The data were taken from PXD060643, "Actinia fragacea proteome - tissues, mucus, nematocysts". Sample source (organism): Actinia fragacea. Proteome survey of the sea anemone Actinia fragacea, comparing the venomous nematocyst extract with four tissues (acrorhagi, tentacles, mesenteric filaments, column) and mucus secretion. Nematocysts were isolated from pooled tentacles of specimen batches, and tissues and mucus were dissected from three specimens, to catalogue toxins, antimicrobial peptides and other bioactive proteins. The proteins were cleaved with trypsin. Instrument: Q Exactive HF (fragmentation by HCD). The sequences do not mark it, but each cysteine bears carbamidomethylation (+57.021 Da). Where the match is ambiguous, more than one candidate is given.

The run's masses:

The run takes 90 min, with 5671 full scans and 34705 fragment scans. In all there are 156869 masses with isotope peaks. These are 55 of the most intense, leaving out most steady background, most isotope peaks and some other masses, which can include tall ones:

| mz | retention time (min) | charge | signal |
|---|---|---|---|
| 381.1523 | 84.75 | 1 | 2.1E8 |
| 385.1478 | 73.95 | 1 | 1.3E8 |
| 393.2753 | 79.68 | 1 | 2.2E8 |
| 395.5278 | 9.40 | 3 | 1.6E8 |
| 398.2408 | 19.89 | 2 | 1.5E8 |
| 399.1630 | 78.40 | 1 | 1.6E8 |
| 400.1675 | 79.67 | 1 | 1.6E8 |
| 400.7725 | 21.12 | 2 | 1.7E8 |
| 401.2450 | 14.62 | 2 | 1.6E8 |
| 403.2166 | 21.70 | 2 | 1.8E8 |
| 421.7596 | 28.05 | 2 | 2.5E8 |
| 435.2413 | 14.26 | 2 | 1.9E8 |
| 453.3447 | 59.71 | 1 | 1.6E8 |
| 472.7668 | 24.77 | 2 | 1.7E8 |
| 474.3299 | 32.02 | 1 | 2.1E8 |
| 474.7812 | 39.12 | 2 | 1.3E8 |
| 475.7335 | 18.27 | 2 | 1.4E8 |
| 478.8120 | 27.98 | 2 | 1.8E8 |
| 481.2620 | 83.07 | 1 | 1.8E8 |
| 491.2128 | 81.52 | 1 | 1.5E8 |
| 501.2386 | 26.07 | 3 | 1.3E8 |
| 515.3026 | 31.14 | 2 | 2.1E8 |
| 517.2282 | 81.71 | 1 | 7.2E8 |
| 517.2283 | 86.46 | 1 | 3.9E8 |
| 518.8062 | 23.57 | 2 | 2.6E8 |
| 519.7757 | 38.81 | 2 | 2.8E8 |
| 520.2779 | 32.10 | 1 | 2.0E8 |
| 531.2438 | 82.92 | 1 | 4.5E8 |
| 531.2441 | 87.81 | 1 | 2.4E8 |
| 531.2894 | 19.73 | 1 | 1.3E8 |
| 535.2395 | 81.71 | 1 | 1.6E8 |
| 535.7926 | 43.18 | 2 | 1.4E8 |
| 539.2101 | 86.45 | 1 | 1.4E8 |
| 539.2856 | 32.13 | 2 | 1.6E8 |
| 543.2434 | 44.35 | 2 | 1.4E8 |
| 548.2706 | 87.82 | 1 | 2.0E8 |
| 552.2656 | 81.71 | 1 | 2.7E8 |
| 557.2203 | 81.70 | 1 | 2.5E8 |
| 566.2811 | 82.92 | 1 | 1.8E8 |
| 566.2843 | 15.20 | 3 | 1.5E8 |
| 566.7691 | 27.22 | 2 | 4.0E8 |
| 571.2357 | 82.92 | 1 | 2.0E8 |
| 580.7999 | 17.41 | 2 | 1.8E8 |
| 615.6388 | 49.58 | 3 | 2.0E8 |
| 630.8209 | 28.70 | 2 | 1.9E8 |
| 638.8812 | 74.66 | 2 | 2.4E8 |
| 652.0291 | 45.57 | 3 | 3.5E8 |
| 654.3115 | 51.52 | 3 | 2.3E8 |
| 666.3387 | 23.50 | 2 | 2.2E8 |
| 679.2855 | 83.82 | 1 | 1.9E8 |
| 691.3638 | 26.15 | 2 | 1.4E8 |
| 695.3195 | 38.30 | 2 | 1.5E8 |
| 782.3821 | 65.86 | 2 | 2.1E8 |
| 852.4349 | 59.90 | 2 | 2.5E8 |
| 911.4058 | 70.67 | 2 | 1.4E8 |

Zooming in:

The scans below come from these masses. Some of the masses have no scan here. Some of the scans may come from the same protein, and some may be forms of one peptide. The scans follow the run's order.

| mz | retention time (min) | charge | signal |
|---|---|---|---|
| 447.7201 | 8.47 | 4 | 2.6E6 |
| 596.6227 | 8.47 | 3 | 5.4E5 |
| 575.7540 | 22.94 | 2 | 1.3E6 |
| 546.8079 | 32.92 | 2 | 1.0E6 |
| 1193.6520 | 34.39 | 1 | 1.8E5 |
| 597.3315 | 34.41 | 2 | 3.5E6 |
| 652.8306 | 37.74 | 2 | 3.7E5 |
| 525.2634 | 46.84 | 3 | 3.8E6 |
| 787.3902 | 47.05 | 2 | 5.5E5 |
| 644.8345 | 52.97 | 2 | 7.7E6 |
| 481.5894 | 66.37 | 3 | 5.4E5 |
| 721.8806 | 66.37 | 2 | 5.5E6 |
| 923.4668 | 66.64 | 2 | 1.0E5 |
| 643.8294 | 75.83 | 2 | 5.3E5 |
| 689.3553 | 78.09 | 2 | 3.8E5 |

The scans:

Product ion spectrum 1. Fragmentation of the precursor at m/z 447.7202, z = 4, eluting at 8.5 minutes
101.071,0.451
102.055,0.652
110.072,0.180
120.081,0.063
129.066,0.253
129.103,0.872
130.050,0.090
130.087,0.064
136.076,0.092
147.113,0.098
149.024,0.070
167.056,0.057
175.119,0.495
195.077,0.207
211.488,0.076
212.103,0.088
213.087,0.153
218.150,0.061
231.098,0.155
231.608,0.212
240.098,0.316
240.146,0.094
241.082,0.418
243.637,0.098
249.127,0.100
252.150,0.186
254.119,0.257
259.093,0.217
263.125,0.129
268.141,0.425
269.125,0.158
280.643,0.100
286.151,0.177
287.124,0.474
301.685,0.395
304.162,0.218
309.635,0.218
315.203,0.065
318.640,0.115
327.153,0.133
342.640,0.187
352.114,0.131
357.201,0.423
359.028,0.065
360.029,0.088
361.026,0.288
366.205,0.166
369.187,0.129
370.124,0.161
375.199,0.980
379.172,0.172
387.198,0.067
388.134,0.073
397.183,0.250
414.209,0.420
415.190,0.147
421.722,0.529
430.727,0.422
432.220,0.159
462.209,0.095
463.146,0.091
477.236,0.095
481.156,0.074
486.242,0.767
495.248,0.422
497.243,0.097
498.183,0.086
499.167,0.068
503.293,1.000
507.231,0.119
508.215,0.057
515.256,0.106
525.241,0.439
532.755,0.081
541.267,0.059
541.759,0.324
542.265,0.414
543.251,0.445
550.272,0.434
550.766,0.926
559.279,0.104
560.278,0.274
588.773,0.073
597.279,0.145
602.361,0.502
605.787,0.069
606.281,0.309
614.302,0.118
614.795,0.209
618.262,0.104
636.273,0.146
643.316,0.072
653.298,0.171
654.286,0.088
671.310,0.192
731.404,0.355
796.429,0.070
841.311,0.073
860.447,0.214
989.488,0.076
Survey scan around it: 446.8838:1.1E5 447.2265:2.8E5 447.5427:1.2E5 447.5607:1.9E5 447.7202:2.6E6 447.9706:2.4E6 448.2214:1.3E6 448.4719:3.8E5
Fragment matches: 175.12 -> y1; 304.16 -> y2; 375.20 -> y3; 503.29 -> y4; 252.15 -> y4^2+; 602.36 -> y5; 301.69 -> y5^2+; 731.40 -> y6; 366.21 -> y6^2+; 860.45 -> y7; 430.73 -> y7^2+; 989.49 -> y8; 495.25 -> y8^2+; 559.28 -> y9^2+; 286.15 -> b2; 415.19 -> b3; 543.25 -> b4; 671.31 -> b5; 243.64 -> y4-NH3^2+; 357.20 -> y6-H2O^2+; 421.72 -> y7-H2O^2+; 486.24 -> y8-H2O^2+; 550.27 -> y9-H2O^2+; 550.77 -> y9-NH3^2+; 614.30 -> y10-H2O^2+; 614.80 -> y10-NH3^2+; 268.14 -> b2-H2O; 269.13 -> b2-NH3; 397.18 -> b3-H2O; 525.24 -> b4-H2O; 263.13 -> b4-H2O^2+; 653.30 -> b5-H2O; 654.29 -> b5-NH3; 327.15 -> b5-H2O^2+; 102.06 -> a1; 387.20 -> a3; 515.26 -> a4; 643.32 -> a5; 231.10 -> internal-EE-CO; 241.08 -> internal-EE-H2O; 259.09 -> internal-EE; 370.12 -> internal-EEE-H2O; 388.13 -> internal-EEE; 414.21 -> internal-REQ; 542.27 -> internal-REQQ; 101.07 -> imm(Q)
Putative peptide: EREQQQEEEVKAER
Confidence: very high
Also possible: n/a
Protein: RNA-binding protein 25-like isoform X1 (LOC116309075, A0A6P8J6Q8, Actinia tenebrosa)

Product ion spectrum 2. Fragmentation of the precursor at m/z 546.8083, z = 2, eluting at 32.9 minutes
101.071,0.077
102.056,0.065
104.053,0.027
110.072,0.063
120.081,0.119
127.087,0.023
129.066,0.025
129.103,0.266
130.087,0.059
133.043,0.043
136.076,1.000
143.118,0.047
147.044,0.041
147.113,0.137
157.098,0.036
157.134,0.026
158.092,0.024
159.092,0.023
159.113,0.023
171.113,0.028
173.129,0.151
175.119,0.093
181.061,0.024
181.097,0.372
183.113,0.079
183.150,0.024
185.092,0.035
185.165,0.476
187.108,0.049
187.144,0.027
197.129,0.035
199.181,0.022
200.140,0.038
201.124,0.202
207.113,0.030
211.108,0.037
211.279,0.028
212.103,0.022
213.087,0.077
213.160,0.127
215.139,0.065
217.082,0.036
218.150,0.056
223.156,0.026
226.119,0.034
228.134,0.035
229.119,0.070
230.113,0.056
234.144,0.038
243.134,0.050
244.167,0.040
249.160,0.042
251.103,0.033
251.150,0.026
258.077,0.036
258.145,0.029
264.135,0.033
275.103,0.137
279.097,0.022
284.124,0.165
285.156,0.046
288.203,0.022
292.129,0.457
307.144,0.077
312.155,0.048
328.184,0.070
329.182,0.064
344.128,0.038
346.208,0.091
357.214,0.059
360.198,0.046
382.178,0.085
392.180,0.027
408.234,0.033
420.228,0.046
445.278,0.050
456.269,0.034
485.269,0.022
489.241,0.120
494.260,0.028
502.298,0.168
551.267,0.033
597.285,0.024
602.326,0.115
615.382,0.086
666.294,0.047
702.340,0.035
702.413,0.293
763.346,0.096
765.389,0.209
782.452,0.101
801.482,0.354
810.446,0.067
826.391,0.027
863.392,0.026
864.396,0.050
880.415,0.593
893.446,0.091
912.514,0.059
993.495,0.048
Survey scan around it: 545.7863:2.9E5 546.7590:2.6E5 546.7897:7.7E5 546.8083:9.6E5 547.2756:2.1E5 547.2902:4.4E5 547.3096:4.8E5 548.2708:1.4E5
Fragment matches: 147.11 -> y1; 218.15 -> y2; 346.21 -> y3; 445.28 -> y4; 502.30 -> y5; 615.38 -> y6; 702.41 -> y7; 801.48 -> y8; 292.13 -> b2; 129.10 -> y1-H2O; 130.09 -> y1-NH3; 200.14 -> y2-H2O; 201.12 -> y2-NH3; 329.18 -> y3-NH3; 485.27 -> y5-NH3; 912.51 -> y9-NH3; 456.27 -> y9-H2O^2+; 275.10 -> b2-NH3; 264.14 -> a2; 258.15 -> internal-SLG; 285.16 -> internal-GVQ; 357.21 -> internal-VSLG; 101.07 -> imm(Q); 136.08 -> imm(Y)
Putative peptide: YQVSLGVQAK
Confidence: very high
Also possible: n/a
Protein: Tropomyosin-1-like (LOC116307355, A0A6P8J928, Actinia tenebrosa)

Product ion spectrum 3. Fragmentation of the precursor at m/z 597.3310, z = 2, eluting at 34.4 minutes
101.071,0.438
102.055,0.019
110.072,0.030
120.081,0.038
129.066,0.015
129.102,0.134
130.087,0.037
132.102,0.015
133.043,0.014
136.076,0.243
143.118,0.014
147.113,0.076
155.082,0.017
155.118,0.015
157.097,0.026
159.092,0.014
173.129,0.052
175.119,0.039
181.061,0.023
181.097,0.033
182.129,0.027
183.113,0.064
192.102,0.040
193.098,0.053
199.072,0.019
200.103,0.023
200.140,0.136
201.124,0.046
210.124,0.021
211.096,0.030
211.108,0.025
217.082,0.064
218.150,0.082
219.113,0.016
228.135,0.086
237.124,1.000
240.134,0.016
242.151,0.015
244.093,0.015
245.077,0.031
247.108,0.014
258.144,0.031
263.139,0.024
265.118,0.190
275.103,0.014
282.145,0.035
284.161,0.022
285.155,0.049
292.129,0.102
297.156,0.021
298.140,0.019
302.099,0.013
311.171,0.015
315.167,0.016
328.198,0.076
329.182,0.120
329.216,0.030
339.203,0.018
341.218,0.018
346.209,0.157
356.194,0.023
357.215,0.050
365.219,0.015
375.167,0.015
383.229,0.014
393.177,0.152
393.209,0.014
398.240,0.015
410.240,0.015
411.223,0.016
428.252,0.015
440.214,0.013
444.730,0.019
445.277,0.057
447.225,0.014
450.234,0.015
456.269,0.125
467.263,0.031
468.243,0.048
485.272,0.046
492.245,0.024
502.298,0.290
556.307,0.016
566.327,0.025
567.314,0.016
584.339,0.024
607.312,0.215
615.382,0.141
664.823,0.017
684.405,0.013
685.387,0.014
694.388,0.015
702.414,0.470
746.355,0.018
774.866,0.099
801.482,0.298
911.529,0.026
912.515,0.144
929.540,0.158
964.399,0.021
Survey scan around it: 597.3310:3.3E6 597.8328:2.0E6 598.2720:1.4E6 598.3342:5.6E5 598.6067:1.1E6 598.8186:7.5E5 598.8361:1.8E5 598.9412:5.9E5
Relative to scan 2, this peptide measures about 101.05 Da heavier. Shared peaks include scan 2's y1, y2, y3, y4, y5, y6, y7 and y8. Shifted by that mass: scan 2's b2 to 393.18 (b3 here).
Fragment matches: 147.11 -> y1; 218.15 -> y2; 346.21 -> y3; 445.28 -> y4; 502.30 -> y5; 615.38 -> y6; 702.41 -> y7; 801.48 -> y8; 929.54 -> y9; 265.12 -> b2; 393.18 -> b3; 492.25 -> b4; 129.10 -> y1-H2O; 130.09 -> y1-NH3; 200.14 -> y2-H2O; 201.12 -> y2-NH3; 328.20 -> y3-H2O; 329.18 -> y3-NH3; 428.25 -> y4-NH3; 485.27 -> y5-NH3; 684.41 -> y7-H2O; 685.39 -> y7-NH3; 911.53 -> y9-H2O; 912.52 -> y9-NH3; 456.27 -> y9-H2O^2+; 247.11 -> b2-H2O; 375.17 -> b3-H2O; 237.12 -> a2; 157.10 -> internal-GV; 200.10 -> internal-QA; 228.14 -> internal-QV; 240.13 -> internal-SLG-H2O; 258.14 -> internal-SLG; 285.16 -> internal-GVQ; 292.13 -> internal-YQ; 297.16 -> internal-QVS-H2O; 315.17 -> internal-QVS; 356.19 -> internal-GVQA; 357.22 -> internal-VSLG; 398.24 -> internal-LGVQ; 101.07 -> imm(Q); 136.08 -> imm(Y)
Putative peptide: TYQVSLGVQAK
Confidence: very high
Also possible: n/a
Protein: Tropomyosin-1-like (LOC116307355, A0A6P8J928, Actinia tenebrosa)

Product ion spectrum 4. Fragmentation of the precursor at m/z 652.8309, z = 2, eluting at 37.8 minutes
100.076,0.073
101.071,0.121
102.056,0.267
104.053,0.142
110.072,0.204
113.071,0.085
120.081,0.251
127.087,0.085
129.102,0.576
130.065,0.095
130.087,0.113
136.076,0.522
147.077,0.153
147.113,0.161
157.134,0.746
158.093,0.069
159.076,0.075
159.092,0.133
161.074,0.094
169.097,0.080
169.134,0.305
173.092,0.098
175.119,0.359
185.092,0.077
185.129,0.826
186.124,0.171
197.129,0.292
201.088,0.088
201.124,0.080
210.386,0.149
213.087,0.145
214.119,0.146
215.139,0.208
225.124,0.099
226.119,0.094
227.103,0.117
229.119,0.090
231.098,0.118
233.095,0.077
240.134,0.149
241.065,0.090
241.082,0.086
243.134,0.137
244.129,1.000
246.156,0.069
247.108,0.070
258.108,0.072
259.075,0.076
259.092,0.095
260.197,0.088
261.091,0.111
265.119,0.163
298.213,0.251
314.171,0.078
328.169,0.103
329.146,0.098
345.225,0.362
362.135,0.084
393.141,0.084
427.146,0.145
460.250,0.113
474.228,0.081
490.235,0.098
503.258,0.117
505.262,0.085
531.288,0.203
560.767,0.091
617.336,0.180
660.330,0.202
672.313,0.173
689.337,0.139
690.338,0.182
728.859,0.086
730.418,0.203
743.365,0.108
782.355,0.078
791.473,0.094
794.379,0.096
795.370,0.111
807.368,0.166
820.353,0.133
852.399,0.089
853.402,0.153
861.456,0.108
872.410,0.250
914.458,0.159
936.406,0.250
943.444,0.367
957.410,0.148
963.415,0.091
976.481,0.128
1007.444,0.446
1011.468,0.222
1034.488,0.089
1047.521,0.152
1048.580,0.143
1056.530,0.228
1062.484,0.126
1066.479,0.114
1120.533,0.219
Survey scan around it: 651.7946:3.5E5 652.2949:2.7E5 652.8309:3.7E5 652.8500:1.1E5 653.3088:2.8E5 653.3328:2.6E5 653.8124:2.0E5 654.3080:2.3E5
Fragment matches: 175.12 -> y1; 345.23 -> y3; 460.25 -> y4; 531.29 -> y5; 660.33 -> y6; 807.37 -> y7; 936.41 -> y8; 1007.44 -> y9; 1120.53 -> y10; 560.77 -> y10^2+; 185.13 -> b2; 298.21 -> b3; 158.09 -> y1-NH3; 743.37 -> y7-CH4SO; 872.41 -> y8-CH4SO; 943.44 -> y9-CH4SO; 1056.53 -> y10-CH4SO; 157.13 -> a2; 314.17 -> internal-IAE; 102.06 -> imm(E); 104.05 -> imm(M)
Putative peptide: AIIAEM[+15.9949]EADGLR
Confidence: very high
Also possible: n/a
Protein: Tropomyosin-1-like (LOC116307355, A0A6P8J928, Actinia tenebrosa)
Another precursor seems to contribute: EEADMLNNTLR [z=2] - 259.09 -> b2; 617.34 -> y5; 730.42 -> y6; 861.46 -> y7; 976.48 -> y8; 1047.52 -> y9

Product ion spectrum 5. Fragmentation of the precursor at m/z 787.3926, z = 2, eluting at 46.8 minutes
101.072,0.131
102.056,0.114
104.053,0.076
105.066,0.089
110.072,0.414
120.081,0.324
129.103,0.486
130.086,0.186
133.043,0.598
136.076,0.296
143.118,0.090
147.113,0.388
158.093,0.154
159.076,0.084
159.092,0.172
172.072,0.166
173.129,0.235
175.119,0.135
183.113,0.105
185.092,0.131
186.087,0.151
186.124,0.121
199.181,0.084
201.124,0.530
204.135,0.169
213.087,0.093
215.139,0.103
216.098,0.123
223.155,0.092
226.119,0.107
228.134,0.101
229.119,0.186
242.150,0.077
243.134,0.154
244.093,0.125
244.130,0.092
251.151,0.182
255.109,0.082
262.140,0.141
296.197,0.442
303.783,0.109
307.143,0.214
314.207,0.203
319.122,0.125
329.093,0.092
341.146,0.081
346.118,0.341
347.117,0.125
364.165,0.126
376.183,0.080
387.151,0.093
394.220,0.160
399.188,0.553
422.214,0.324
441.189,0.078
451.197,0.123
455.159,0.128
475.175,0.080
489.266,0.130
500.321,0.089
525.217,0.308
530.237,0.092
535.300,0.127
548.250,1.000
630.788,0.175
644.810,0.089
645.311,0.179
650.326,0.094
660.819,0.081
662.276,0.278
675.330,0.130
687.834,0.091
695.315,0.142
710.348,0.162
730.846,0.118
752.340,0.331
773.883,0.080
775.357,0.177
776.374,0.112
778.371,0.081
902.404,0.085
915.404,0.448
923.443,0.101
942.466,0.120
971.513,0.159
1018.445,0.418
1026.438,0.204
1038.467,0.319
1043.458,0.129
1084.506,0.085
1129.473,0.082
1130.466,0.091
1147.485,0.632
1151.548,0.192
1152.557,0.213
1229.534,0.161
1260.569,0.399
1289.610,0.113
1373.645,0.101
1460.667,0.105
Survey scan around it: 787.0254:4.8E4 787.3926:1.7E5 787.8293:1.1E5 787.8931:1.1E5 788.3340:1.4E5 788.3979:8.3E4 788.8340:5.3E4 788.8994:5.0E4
Fragment matches: 147.11 -> y1; 307.14 -> y2; 525.22 -> y4; 662.28 -> y5; 775.36 -> y6; 1018.45 -> y8; 1147.49 -> y9; 1260.57 -> y10; 630.79 -> y10^2+; 1373.65 -> y11; 1460.67 -> y12; 730.85 -> y12^2+; 201.12 -> b2; 314.21 -> b3; 129.10 -> y1-H2O; 130.09 -> y1-NH3; 1129.47 -> y9-H2O; 1130.47 -> y9-NH3; 183.11 -> b2-H2O; 296.20 -> b3-H2O; 173.13 -> a2; 102.06 -> imm(E); 104.05 -> imm(M); 110.07 -> imm(H); 133.04 -> imm(C(cam))
Putative peptide: ISILENEIHSMCK
Confidence: very high
Also possible: n/a
Protein: Tropomyosin-1-like (LOC116307355, A0A6P8J928, Actinia tenebrosa)
Another precursor seems to contribute: NACWQYGFPSCGK [z=2] - 186.09 -> b2; 204.14 -> y2; 346.12 -> b3; 364.17 -> y3; 451.20 -> y4; 548.25 -> y5; 695.32 -> y6; 752.34 -> y7; 915.40 -> y8; 1043.46 -> y9; 1229.53 -> y10

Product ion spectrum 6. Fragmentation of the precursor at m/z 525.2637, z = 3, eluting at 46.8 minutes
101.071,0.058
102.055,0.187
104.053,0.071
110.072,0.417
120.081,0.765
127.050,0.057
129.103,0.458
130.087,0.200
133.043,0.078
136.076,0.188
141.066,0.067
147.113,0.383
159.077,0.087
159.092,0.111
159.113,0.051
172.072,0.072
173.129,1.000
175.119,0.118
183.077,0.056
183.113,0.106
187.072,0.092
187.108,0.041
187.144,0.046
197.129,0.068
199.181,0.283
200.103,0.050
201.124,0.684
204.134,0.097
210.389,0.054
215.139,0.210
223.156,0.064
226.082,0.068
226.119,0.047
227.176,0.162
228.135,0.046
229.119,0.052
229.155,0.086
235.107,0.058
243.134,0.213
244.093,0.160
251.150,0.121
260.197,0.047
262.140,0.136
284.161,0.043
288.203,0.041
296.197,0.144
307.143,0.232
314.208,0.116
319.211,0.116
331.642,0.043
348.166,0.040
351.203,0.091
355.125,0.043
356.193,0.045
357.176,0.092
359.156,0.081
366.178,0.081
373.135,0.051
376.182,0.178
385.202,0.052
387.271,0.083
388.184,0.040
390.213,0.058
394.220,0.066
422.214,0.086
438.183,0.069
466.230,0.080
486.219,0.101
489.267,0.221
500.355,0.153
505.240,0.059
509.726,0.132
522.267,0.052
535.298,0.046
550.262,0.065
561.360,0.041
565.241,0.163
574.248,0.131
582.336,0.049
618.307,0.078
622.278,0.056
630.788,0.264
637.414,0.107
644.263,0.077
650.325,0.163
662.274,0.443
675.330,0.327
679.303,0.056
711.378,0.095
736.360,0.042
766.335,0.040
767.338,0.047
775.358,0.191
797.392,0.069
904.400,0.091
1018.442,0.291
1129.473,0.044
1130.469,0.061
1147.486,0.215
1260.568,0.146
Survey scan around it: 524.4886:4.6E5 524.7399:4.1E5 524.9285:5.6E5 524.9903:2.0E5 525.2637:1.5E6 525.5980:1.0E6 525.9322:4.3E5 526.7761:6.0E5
Same neutral mass as scan 5, in a different charge state and at about the same time. Recurring here: scan 5's y1, y2, y5, y6, y8, y9, y10 and y10^2+.
Fragment matches: 147.11 -> y1; 307.14 -> y2; 438.18 -> y3; 662.27 -> y5; 331.64 -> y5^2+; 775.36 -> y6; 388.18 -> y6^2+; 904.40 -> y7; 1018.44 -> y8; 509.73 -> y8^2+; 1147.49 -> y9; 574.25 -> y9^2+; 1260.57 -> y10; 630.79 -> y10^2+; 201.12 -> b2; 314.21 -> b3; 129.10 -> y1-H2O; 130.09 -> y1-NH3; 644.26 -> y5-H2O; 1129.47 -> y9-H2O; 1130.47 -> y9-NH3; 565.24 -> y9-H2O^2+; 622.28 -> y10-NH3^2+; 183.11 -> b2-H2O; 296.20 -> b3-H2O; 173.13 -> a2; 199.18 -> internal-IL-CO; 215.14 -> internal-LE-CO; 223.16 -> internal-IH-CO; 226.08 -> internal-EN-H2O; 227.18 -> internal-IL; 243.13 -> internal-LE; 244.09 -> internal-EN; 251.15 -> internal-IH; 355.13 -> internal-ENE-H2O; 357.18 -> internal-LEN; 373.14 -> internal-ENE; 486.22 -> internal-LENE; 102.06 -> imm(E); 104.05 -> imm(M); 110.07 -> imm(H); 133.04 -> imm(C(cam))
Putative peptide: ISILENEIHSMCK
Confidence: very high
Also possible: n/a
Protein: Tropomyosin-1-like (LOC116307355, A0A6P8J928, Actinia tenebrosa)

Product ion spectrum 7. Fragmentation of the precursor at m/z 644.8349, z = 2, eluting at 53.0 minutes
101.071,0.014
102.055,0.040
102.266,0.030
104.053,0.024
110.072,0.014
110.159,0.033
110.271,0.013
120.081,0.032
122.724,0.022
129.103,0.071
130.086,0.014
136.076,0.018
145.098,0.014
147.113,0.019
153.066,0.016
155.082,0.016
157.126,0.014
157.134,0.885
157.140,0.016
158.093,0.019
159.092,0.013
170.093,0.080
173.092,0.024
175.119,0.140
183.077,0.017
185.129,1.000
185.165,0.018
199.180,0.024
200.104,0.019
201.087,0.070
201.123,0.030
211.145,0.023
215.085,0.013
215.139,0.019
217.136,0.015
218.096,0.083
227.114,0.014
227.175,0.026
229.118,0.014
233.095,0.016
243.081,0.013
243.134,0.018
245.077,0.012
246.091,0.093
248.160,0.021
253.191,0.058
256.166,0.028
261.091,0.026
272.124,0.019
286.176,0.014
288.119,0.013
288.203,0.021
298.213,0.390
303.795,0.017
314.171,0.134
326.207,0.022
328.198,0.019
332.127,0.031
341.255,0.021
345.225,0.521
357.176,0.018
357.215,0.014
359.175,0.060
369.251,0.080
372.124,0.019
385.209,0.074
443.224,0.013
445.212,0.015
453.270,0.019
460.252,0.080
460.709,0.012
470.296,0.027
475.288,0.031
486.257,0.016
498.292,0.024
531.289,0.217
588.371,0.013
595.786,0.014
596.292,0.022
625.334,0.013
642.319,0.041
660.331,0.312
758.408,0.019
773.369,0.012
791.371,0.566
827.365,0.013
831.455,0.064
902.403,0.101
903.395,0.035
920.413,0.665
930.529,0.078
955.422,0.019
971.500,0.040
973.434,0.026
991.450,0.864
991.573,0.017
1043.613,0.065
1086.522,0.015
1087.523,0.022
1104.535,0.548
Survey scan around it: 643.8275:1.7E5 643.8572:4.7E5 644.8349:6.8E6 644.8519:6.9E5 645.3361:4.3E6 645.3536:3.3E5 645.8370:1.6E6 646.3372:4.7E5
Compared with scan 4, this peptide measures about 15.99 Da lighter. Recurring here: scan 4's b2, b3, y1, y3, y4, y5 and y6. Shifted by that mass: that scan's y7 to 791.37, y8 to 920.41, y9 to 991.45, y10 to 1104.54.
Fragment matches: 175.12 -> y1; 288.20 -> y2; 345.23 -> y3; 460.25 -> y4; 531.29 -> y5; 660.33 -> y6; 791.37 -> y7; 920.41 -> y8; 460.71 -> y8^2+; 991.45 -> y9; 1104.54 -> y10; 185.13 -> b2; 298.21 -> b3; 369.25 -> b4; 498.29 -> b5; 158.09 -> y1-NH3; 328.20 -> y3-NH3; 443.22 -> y4-NH3; 642.32 -> y6-H2O; 773.37 -> y7-H2O; 902.40 -> y8-H2O; 903.40 -> y8-NH3; 973.43 -> y9-H2O; 1086.52 -> y10-H2O; 157.13 -> a2; 341.26 -> a4; 470.30 -> a5; 173.09 -> internal-AE-CO; 183.08 -> internal-AE-H2O; 199.18 -> internal-II-CO; 201.09 -> internal-AE; 227.18 -> internal-II; 233.10 -> internal-EM-CO; 243.08 -> internal-EM-H2O; 261.09 -> internal-EM; 314.17 -> internal-IAE; 332.13 -> internal-AEM; 357.18 -> internal-ADGL; 445.21 -> internal-IAEM; 102.06 -> imm(E); 104.05 -> imm(M)
Putative peptide: AIIAEMEADGLR
Confidence: very high
Also possible: n/a
Protein: Tropomyosin-1-like (LOC116307355, A0A6P8J928, Actinia tenebrosa)

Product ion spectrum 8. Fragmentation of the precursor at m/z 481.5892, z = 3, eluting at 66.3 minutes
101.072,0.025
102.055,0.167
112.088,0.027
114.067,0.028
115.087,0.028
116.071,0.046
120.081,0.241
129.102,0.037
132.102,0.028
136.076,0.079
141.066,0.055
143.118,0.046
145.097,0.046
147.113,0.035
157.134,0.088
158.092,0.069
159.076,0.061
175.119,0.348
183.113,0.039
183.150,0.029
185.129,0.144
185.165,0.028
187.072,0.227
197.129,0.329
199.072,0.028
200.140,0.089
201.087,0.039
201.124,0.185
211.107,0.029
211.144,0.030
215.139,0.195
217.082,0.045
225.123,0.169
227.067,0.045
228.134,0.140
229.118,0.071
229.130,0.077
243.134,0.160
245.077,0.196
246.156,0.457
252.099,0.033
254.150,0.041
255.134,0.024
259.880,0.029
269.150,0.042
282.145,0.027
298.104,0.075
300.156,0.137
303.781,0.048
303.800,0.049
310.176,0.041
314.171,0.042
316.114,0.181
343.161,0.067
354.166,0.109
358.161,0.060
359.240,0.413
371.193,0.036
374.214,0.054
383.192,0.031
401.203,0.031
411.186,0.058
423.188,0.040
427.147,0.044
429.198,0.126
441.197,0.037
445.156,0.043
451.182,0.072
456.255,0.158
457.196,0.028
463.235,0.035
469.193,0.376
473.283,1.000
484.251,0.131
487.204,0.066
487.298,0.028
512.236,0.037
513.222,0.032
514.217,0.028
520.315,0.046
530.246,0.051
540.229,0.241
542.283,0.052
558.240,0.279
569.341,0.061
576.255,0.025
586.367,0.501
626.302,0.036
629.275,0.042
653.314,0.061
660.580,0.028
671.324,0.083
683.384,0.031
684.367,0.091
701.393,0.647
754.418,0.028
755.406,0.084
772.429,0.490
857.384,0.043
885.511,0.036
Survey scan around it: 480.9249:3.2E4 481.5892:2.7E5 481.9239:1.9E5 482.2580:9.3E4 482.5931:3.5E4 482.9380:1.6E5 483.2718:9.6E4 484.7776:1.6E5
Fragment matches: 175.12 -> y1; 246.16 -> y2; 359.24 -> y3; 473.28 -> y4; 586.37 -> y5; 701.39 -> y6; 772.43 -> y7; 885.51 -> y8; 243.13 -> b2; 487.20 -> b4; 558.24 -> b5; 671.32 -> b6; 857.38 -> b8; 158.09 -> y1-NH3; 229.13 -> y2-NH3; 456.26 -> y4-NH3; 569.34 -> y5-NH3; 683.38 -> y6-H2O; 684.37 -> y6-NH3; 754.42 -> y7-H2O; 755.41 -> y7-NH3; 225.12 -> b2-H2O; 354.17 -> b3-H2O; 469.19 -> b4-H2O; 540.23 -> b5-H2O; 653.31 -> b6-H2O; 102.06 -> a1; 215.14 -> a2; 530.25 -> a5; 157.13 -> internal-AL-CO; 159.08 -> internal-DA-CO; 185.13 -> internal-AL; 187.07 -> internal-DA; 200.14 -> internal-LN-CO; 201.12 -> internal-DL-CO; 217.08 -> internal-ED-CO; 227.07 -> internal-ED-H2O; 228.13 -> internal-LN; 229.12 -> internal-DL; 245.08 -> internal-ED; 298.10 -> internal-EDA-H2O; 300.16 -> internal-DAL; 316.11 -> internal-EDA; 343.16 -> internal-DLN; 358.16 -> internal-LED; 371.19 -> internal-DALA; 429.20 -> internal-LEDA; 112.09 -> imm(R-NH3)
Putative peptide: ELEDALADLNIAR
Confidence: very high
Also possible: n/a
Protein: Tropomyosin-1-like (LOC116307355, A0A6P8J928, Actinia tenebrosa)

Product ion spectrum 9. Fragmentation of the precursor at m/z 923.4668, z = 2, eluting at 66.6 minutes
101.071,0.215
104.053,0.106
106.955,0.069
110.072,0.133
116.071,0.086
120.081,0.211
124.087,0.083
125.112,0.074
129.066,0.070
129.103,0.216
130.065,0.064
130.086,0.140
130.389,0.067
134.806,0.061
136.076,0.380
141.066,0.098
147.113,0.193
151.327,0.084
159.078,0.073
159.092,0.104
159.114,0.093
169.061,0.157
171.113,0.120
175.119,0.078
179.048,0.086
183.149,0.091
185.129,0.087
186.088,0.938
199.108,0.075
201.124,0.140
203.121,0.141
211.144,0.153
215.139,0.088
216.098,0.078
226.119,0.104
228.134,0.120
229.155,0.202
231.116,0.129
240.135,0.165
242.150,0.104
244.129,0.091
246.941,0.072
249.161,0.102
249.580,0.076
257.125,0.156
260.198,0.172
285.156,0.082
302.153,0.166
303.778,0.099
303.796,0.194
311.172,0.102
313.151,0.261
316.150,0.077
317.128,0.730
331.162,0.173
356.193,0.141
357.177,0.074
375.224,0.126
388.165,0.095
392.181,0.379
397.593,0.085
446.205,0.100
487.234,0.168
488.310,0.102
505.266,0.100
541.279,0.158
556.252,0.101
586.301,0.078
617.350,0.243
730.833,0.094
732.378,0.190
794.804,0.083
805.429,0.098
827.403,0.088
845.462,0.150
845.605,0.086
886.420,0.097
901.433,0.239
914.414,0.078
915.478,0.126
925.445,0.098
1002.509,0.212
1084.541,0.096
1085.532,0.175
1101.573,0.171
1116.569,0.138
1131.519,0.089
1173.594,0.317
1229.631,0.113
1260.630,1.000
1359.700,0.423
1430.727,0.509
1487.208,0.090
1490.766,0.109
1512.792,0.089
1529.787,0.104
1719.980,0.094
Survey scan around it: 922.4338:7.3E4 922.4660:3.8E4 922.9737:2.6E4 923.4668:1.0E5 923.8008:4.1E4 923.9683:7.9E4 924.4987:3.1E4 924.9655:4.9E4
Fragment matches: 147.11 -> y1; 260.20 -> y2; 375.22 -> y3; 488.31 -> y4; 617.35 -> y5; 732.38 -> y6; 845.46 -> y7; 1173.59 -> y10; 1260.63 -> y11; 1359.70 -> y12; 1430.73 -> y13; 186.09 -> b2; 317.13 -> b3; 487.23 -> b5; 586.30 -> b6; 129.10 -> y1-H2O; 130.09 -> y1-NH3; 1085.53 -> y9-NH3; 1512.79 -> y14-NH3; 169.06 -> b2-NH3; 141.07 -> internal-SA-H2O; 159.08 -> internal-SA; 171.11 -> internal-VA; 203.12 -> internal-MV-CO; 231.12 -> internal-MV; 302.15 -> internal-MVA; 101.07 -> imm(Q); 104.05 -> imm(M)
Putative peptide: GQMVAVSAQELDELDLK
Confidence: very high
Also possible: n/a
Protein: RNA-binding protein 25-like isoform X1 (LOC116309075, A0A6P8J6Q8, Actinia tenebrosa)

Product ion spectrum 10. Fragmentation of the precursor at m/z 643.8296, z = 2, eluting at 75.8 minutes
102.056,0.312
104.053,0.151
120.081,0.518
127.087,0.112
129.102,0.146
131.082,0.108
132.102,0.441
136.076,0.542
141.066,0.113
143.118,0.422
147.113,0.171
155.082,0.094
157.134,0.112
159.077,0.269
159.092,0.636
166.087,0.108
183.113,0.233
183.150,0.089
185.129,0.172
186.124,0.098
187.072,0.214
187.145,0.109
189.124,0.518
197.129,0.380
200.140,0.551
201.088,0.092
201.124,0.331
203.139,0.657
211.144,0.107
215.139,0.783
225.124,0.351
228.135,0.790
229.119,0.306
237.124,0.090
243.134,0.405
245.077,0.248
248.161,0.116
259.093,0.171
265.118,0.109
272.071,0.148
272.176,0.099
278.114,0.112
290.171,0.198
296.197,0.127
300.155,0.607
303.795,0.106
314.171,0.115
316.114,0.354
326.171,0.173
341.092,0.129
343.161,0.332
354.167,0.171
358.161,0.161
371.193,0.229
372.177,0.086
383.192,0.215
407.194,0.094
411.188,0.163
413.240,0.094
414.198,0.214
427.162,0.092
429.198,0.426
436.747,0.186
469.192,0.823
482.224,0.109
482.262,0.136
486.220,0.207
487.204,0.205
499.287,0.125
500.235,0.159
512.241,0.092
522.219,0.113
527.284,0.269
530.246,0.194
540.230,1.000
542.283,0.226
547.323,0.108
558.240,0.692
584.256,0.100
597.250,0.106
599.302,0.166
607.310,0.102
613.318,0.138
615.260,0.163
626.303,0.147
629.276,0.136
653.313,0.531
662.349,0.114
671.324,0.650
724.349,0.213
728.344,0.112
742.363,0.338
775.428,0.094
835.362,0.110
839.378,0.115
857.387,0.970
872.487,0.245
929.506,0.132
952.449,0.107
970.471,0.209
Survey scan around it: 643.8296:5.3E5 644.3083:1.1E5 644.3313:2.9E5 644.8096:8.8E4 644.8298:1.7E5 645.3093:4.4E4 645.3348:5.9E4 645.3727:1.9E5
Against scan 8, this peptide measures about 156.10 Da lighter. The peaks in common include that scan's b2, b4, b5, b6 and b8. Shifted by that mass: scan 8's y3 to 203.14 (y2 here).
Fragment matches: 203.14 -> y2; 243.13 -> b2; 372.18 -> b3; 487.20 -> b4; 558.24 -> b5; 671.32 -> b6; 742.36 -> b7; 857.39 -> b8; 970.47 -> b9; 185.13 -> y2-H2O; 300.16 -> y3-NH3; 413.24 -> y4-NH3; 527.28 -> y5-H2O; 599.30 -> y6-NH3; 225.12 -> b2-H2O; 354.17 -> b3-H2O; 469.19 -> b4-H2O; 540.23 -> b5-H2O; 653.31 -> b6-H2O; 724.35 -> b7-H2O; 839.38 -> b8-H2O; 102.06 -> a1; 215.14 -> a2; 530.25 -> a5; 316.11 -> internal-EDA; 343.16 -> internal-DLN; 358.16 -> internal-LED; 371.19 -> internal-DALA; 414.20 -> internal-ADLN; 429.20 -> internal-LEDA
Putative peptide: ELEDALADLNIA
Confidence: very high
Also possible: n/a
Protein: Tropomyosin-1-like (LOC116307355, A0A6P8J928, Actinia tenebrosa)

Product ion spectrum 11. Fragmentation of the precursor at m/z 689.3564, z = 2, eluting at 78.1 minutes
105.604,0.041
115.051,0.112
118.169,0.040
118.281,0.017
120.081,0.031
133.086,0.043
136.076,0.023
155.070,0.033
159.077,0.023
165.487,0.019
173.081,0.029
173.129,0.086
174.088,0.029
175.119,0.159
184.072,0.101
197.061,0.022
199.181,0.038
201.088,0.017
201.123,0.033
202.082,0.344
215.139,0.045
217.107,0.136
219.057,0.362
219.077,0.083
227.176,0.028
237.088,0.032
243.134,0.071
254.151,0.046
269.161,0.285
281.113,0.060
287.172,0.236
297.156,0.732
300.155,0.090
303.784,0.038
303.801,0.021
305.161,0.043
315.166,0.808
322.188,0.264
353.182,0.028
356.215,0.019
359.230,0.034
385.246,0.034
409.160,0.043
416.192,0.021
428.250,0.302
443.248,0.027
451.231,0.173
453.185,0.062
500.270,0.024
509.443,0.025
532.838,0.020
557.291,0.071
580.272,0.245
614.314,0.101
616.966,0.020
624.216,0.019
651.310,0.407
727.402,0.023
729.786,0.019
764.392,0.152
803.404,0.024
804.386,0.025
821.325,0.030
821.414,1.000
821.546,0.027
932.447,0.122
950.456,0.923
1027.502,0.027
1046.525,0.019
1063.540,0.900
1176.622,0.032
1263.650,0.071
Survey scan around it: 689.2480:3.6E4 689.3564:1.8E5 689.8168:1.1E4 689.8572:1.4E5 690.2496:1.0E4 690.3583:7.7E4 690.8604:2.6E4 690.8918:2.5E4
Fragment matches: 175.12 -> y1; 322.19 -> y2; 451.23 -> y3; 580.27 -> y4; 651.31 -> y5; 764.39 -> y6; 821.41 -> y7; 950.46 -> y8; 1063.54 -> y9; 1176.62 -> y10; 1263.65 -> y11; 115.05 -> b1; 202.08 -> b2; 315.17 -> b3; 428.25 -> b4; 557.29 -> b5; 614.31 -> b6; 727.40 -> b7; 305.16 -> y2-NH3; 803.40 -> y7-H2O; 804.39 -> y7-NH3; 932.45 -> y8-H2O; 1046.53 -> y9-NH3; 184.07 -> b2-H2O; 297.16 -> b3-H2O; 174.09 -> a2; 287.17 -> a3; 173.13 -> internal-SI-CO; 199.18 -> internal-IL-CO; 201.09 -> internal-AE; 201.12 -> internal-SI; 215.14 -> internal-LE-CO; 227.18 -> internal-IL; 243.13 -> internal-LE; 300.16 -> internal-LEG; 356.22 -> internal-ILE; 443.25 -> internal-SILE; 120.08 -> imm(F)
Putative peptide: [+43.0058]-ASILEGLAEEFR
Confidence: high
Also possible: n/a
Protein: RNA-binding protein 25-like isoform X1 (LOC116309075, A0A6P8J6Q8, Actinia tenebrosa)

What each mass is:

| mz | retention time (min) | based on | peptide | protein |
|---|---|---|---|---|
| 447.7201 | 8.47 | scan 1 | EREQQQEEEVKAER | RNA-binding protein 25-like isoform X1 (A0A6P8J6Q8) |
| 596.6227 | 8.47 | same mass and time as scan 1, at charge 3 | EREQQQEEEVKAER | RNA-binding protein 25-like isoform X1 (A0A6P8J6Q8) |
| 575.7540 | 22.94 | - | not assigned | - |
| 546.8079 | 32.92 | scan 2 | YQVSLGVQAK | Tropomyosin-1-like (A0A6P8J928) |
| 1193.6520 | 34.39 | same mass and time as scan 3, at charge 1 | TYQVSLGVQAK | Tropomyosin-1-like (A0A6P8J928) |
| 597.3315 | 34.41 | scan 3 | TYQVSLGVQAK | Tropomyosin-1-like (A0A6P8J928) |
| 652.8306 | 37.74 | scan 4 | AIIAEM[+15.9949]EADGLR | Tropomyosin-1-like (A0A6P8J928) |
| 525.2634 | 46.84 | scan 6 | ISILENEIHSMCK | Tropomyosin-1-like (A0A6P8J928) |
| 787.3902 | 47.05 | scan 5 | ISILENEIHSMCK | Tropomyosin-1-like (A0A6P8J928) |
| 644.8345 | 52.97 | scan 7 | AIIAEMEADGLR | Tropomyosin-1-like (A0A6P8J928) |
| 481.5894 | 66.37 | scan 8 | ELEDALADLNIAR | Tropomyosin-1-like (A0A6P8J928) |
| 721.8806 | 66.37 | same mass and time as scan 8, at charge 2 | ELEDALADLNIAR | Tropomyosin-1-like (A0A6P8J928) |
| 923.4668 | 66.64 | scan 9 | GQMVAVSAQELDELDLK | RNA-binding protein 25-like isoform X1 (A0A6P8J6Q8) |
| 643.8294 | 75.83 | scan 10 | ELEDALADLNIA | Tropomyosin-1-like (A0A6P8J928) |
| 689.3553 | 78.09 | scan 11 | [+43.0058]-ASILEGLAEEFR | RNA-binding protein 25-like isoform X1 (A0A6P8J6Q8) |

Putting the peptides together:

- Scans 1, 9 and 11: 3 peptides of RNA-binding protein 25-like isoform X1 (LOC116309075, A0A6P8J6Q8, Actinia tenebrosa). These scans cover residues 96-109, 201-212 and 222-238 of its 441 residues.
- Scans 2, 3, 4, 5, 6, 7, 8 and 10: 6 peptides of Tropomyosin-1-like (LOC116307355, A0A6P8J928, Actinia tenebrosa). These scans cover residues 36-47, 64-74, 148-160 and 231-243 of its 244 residues.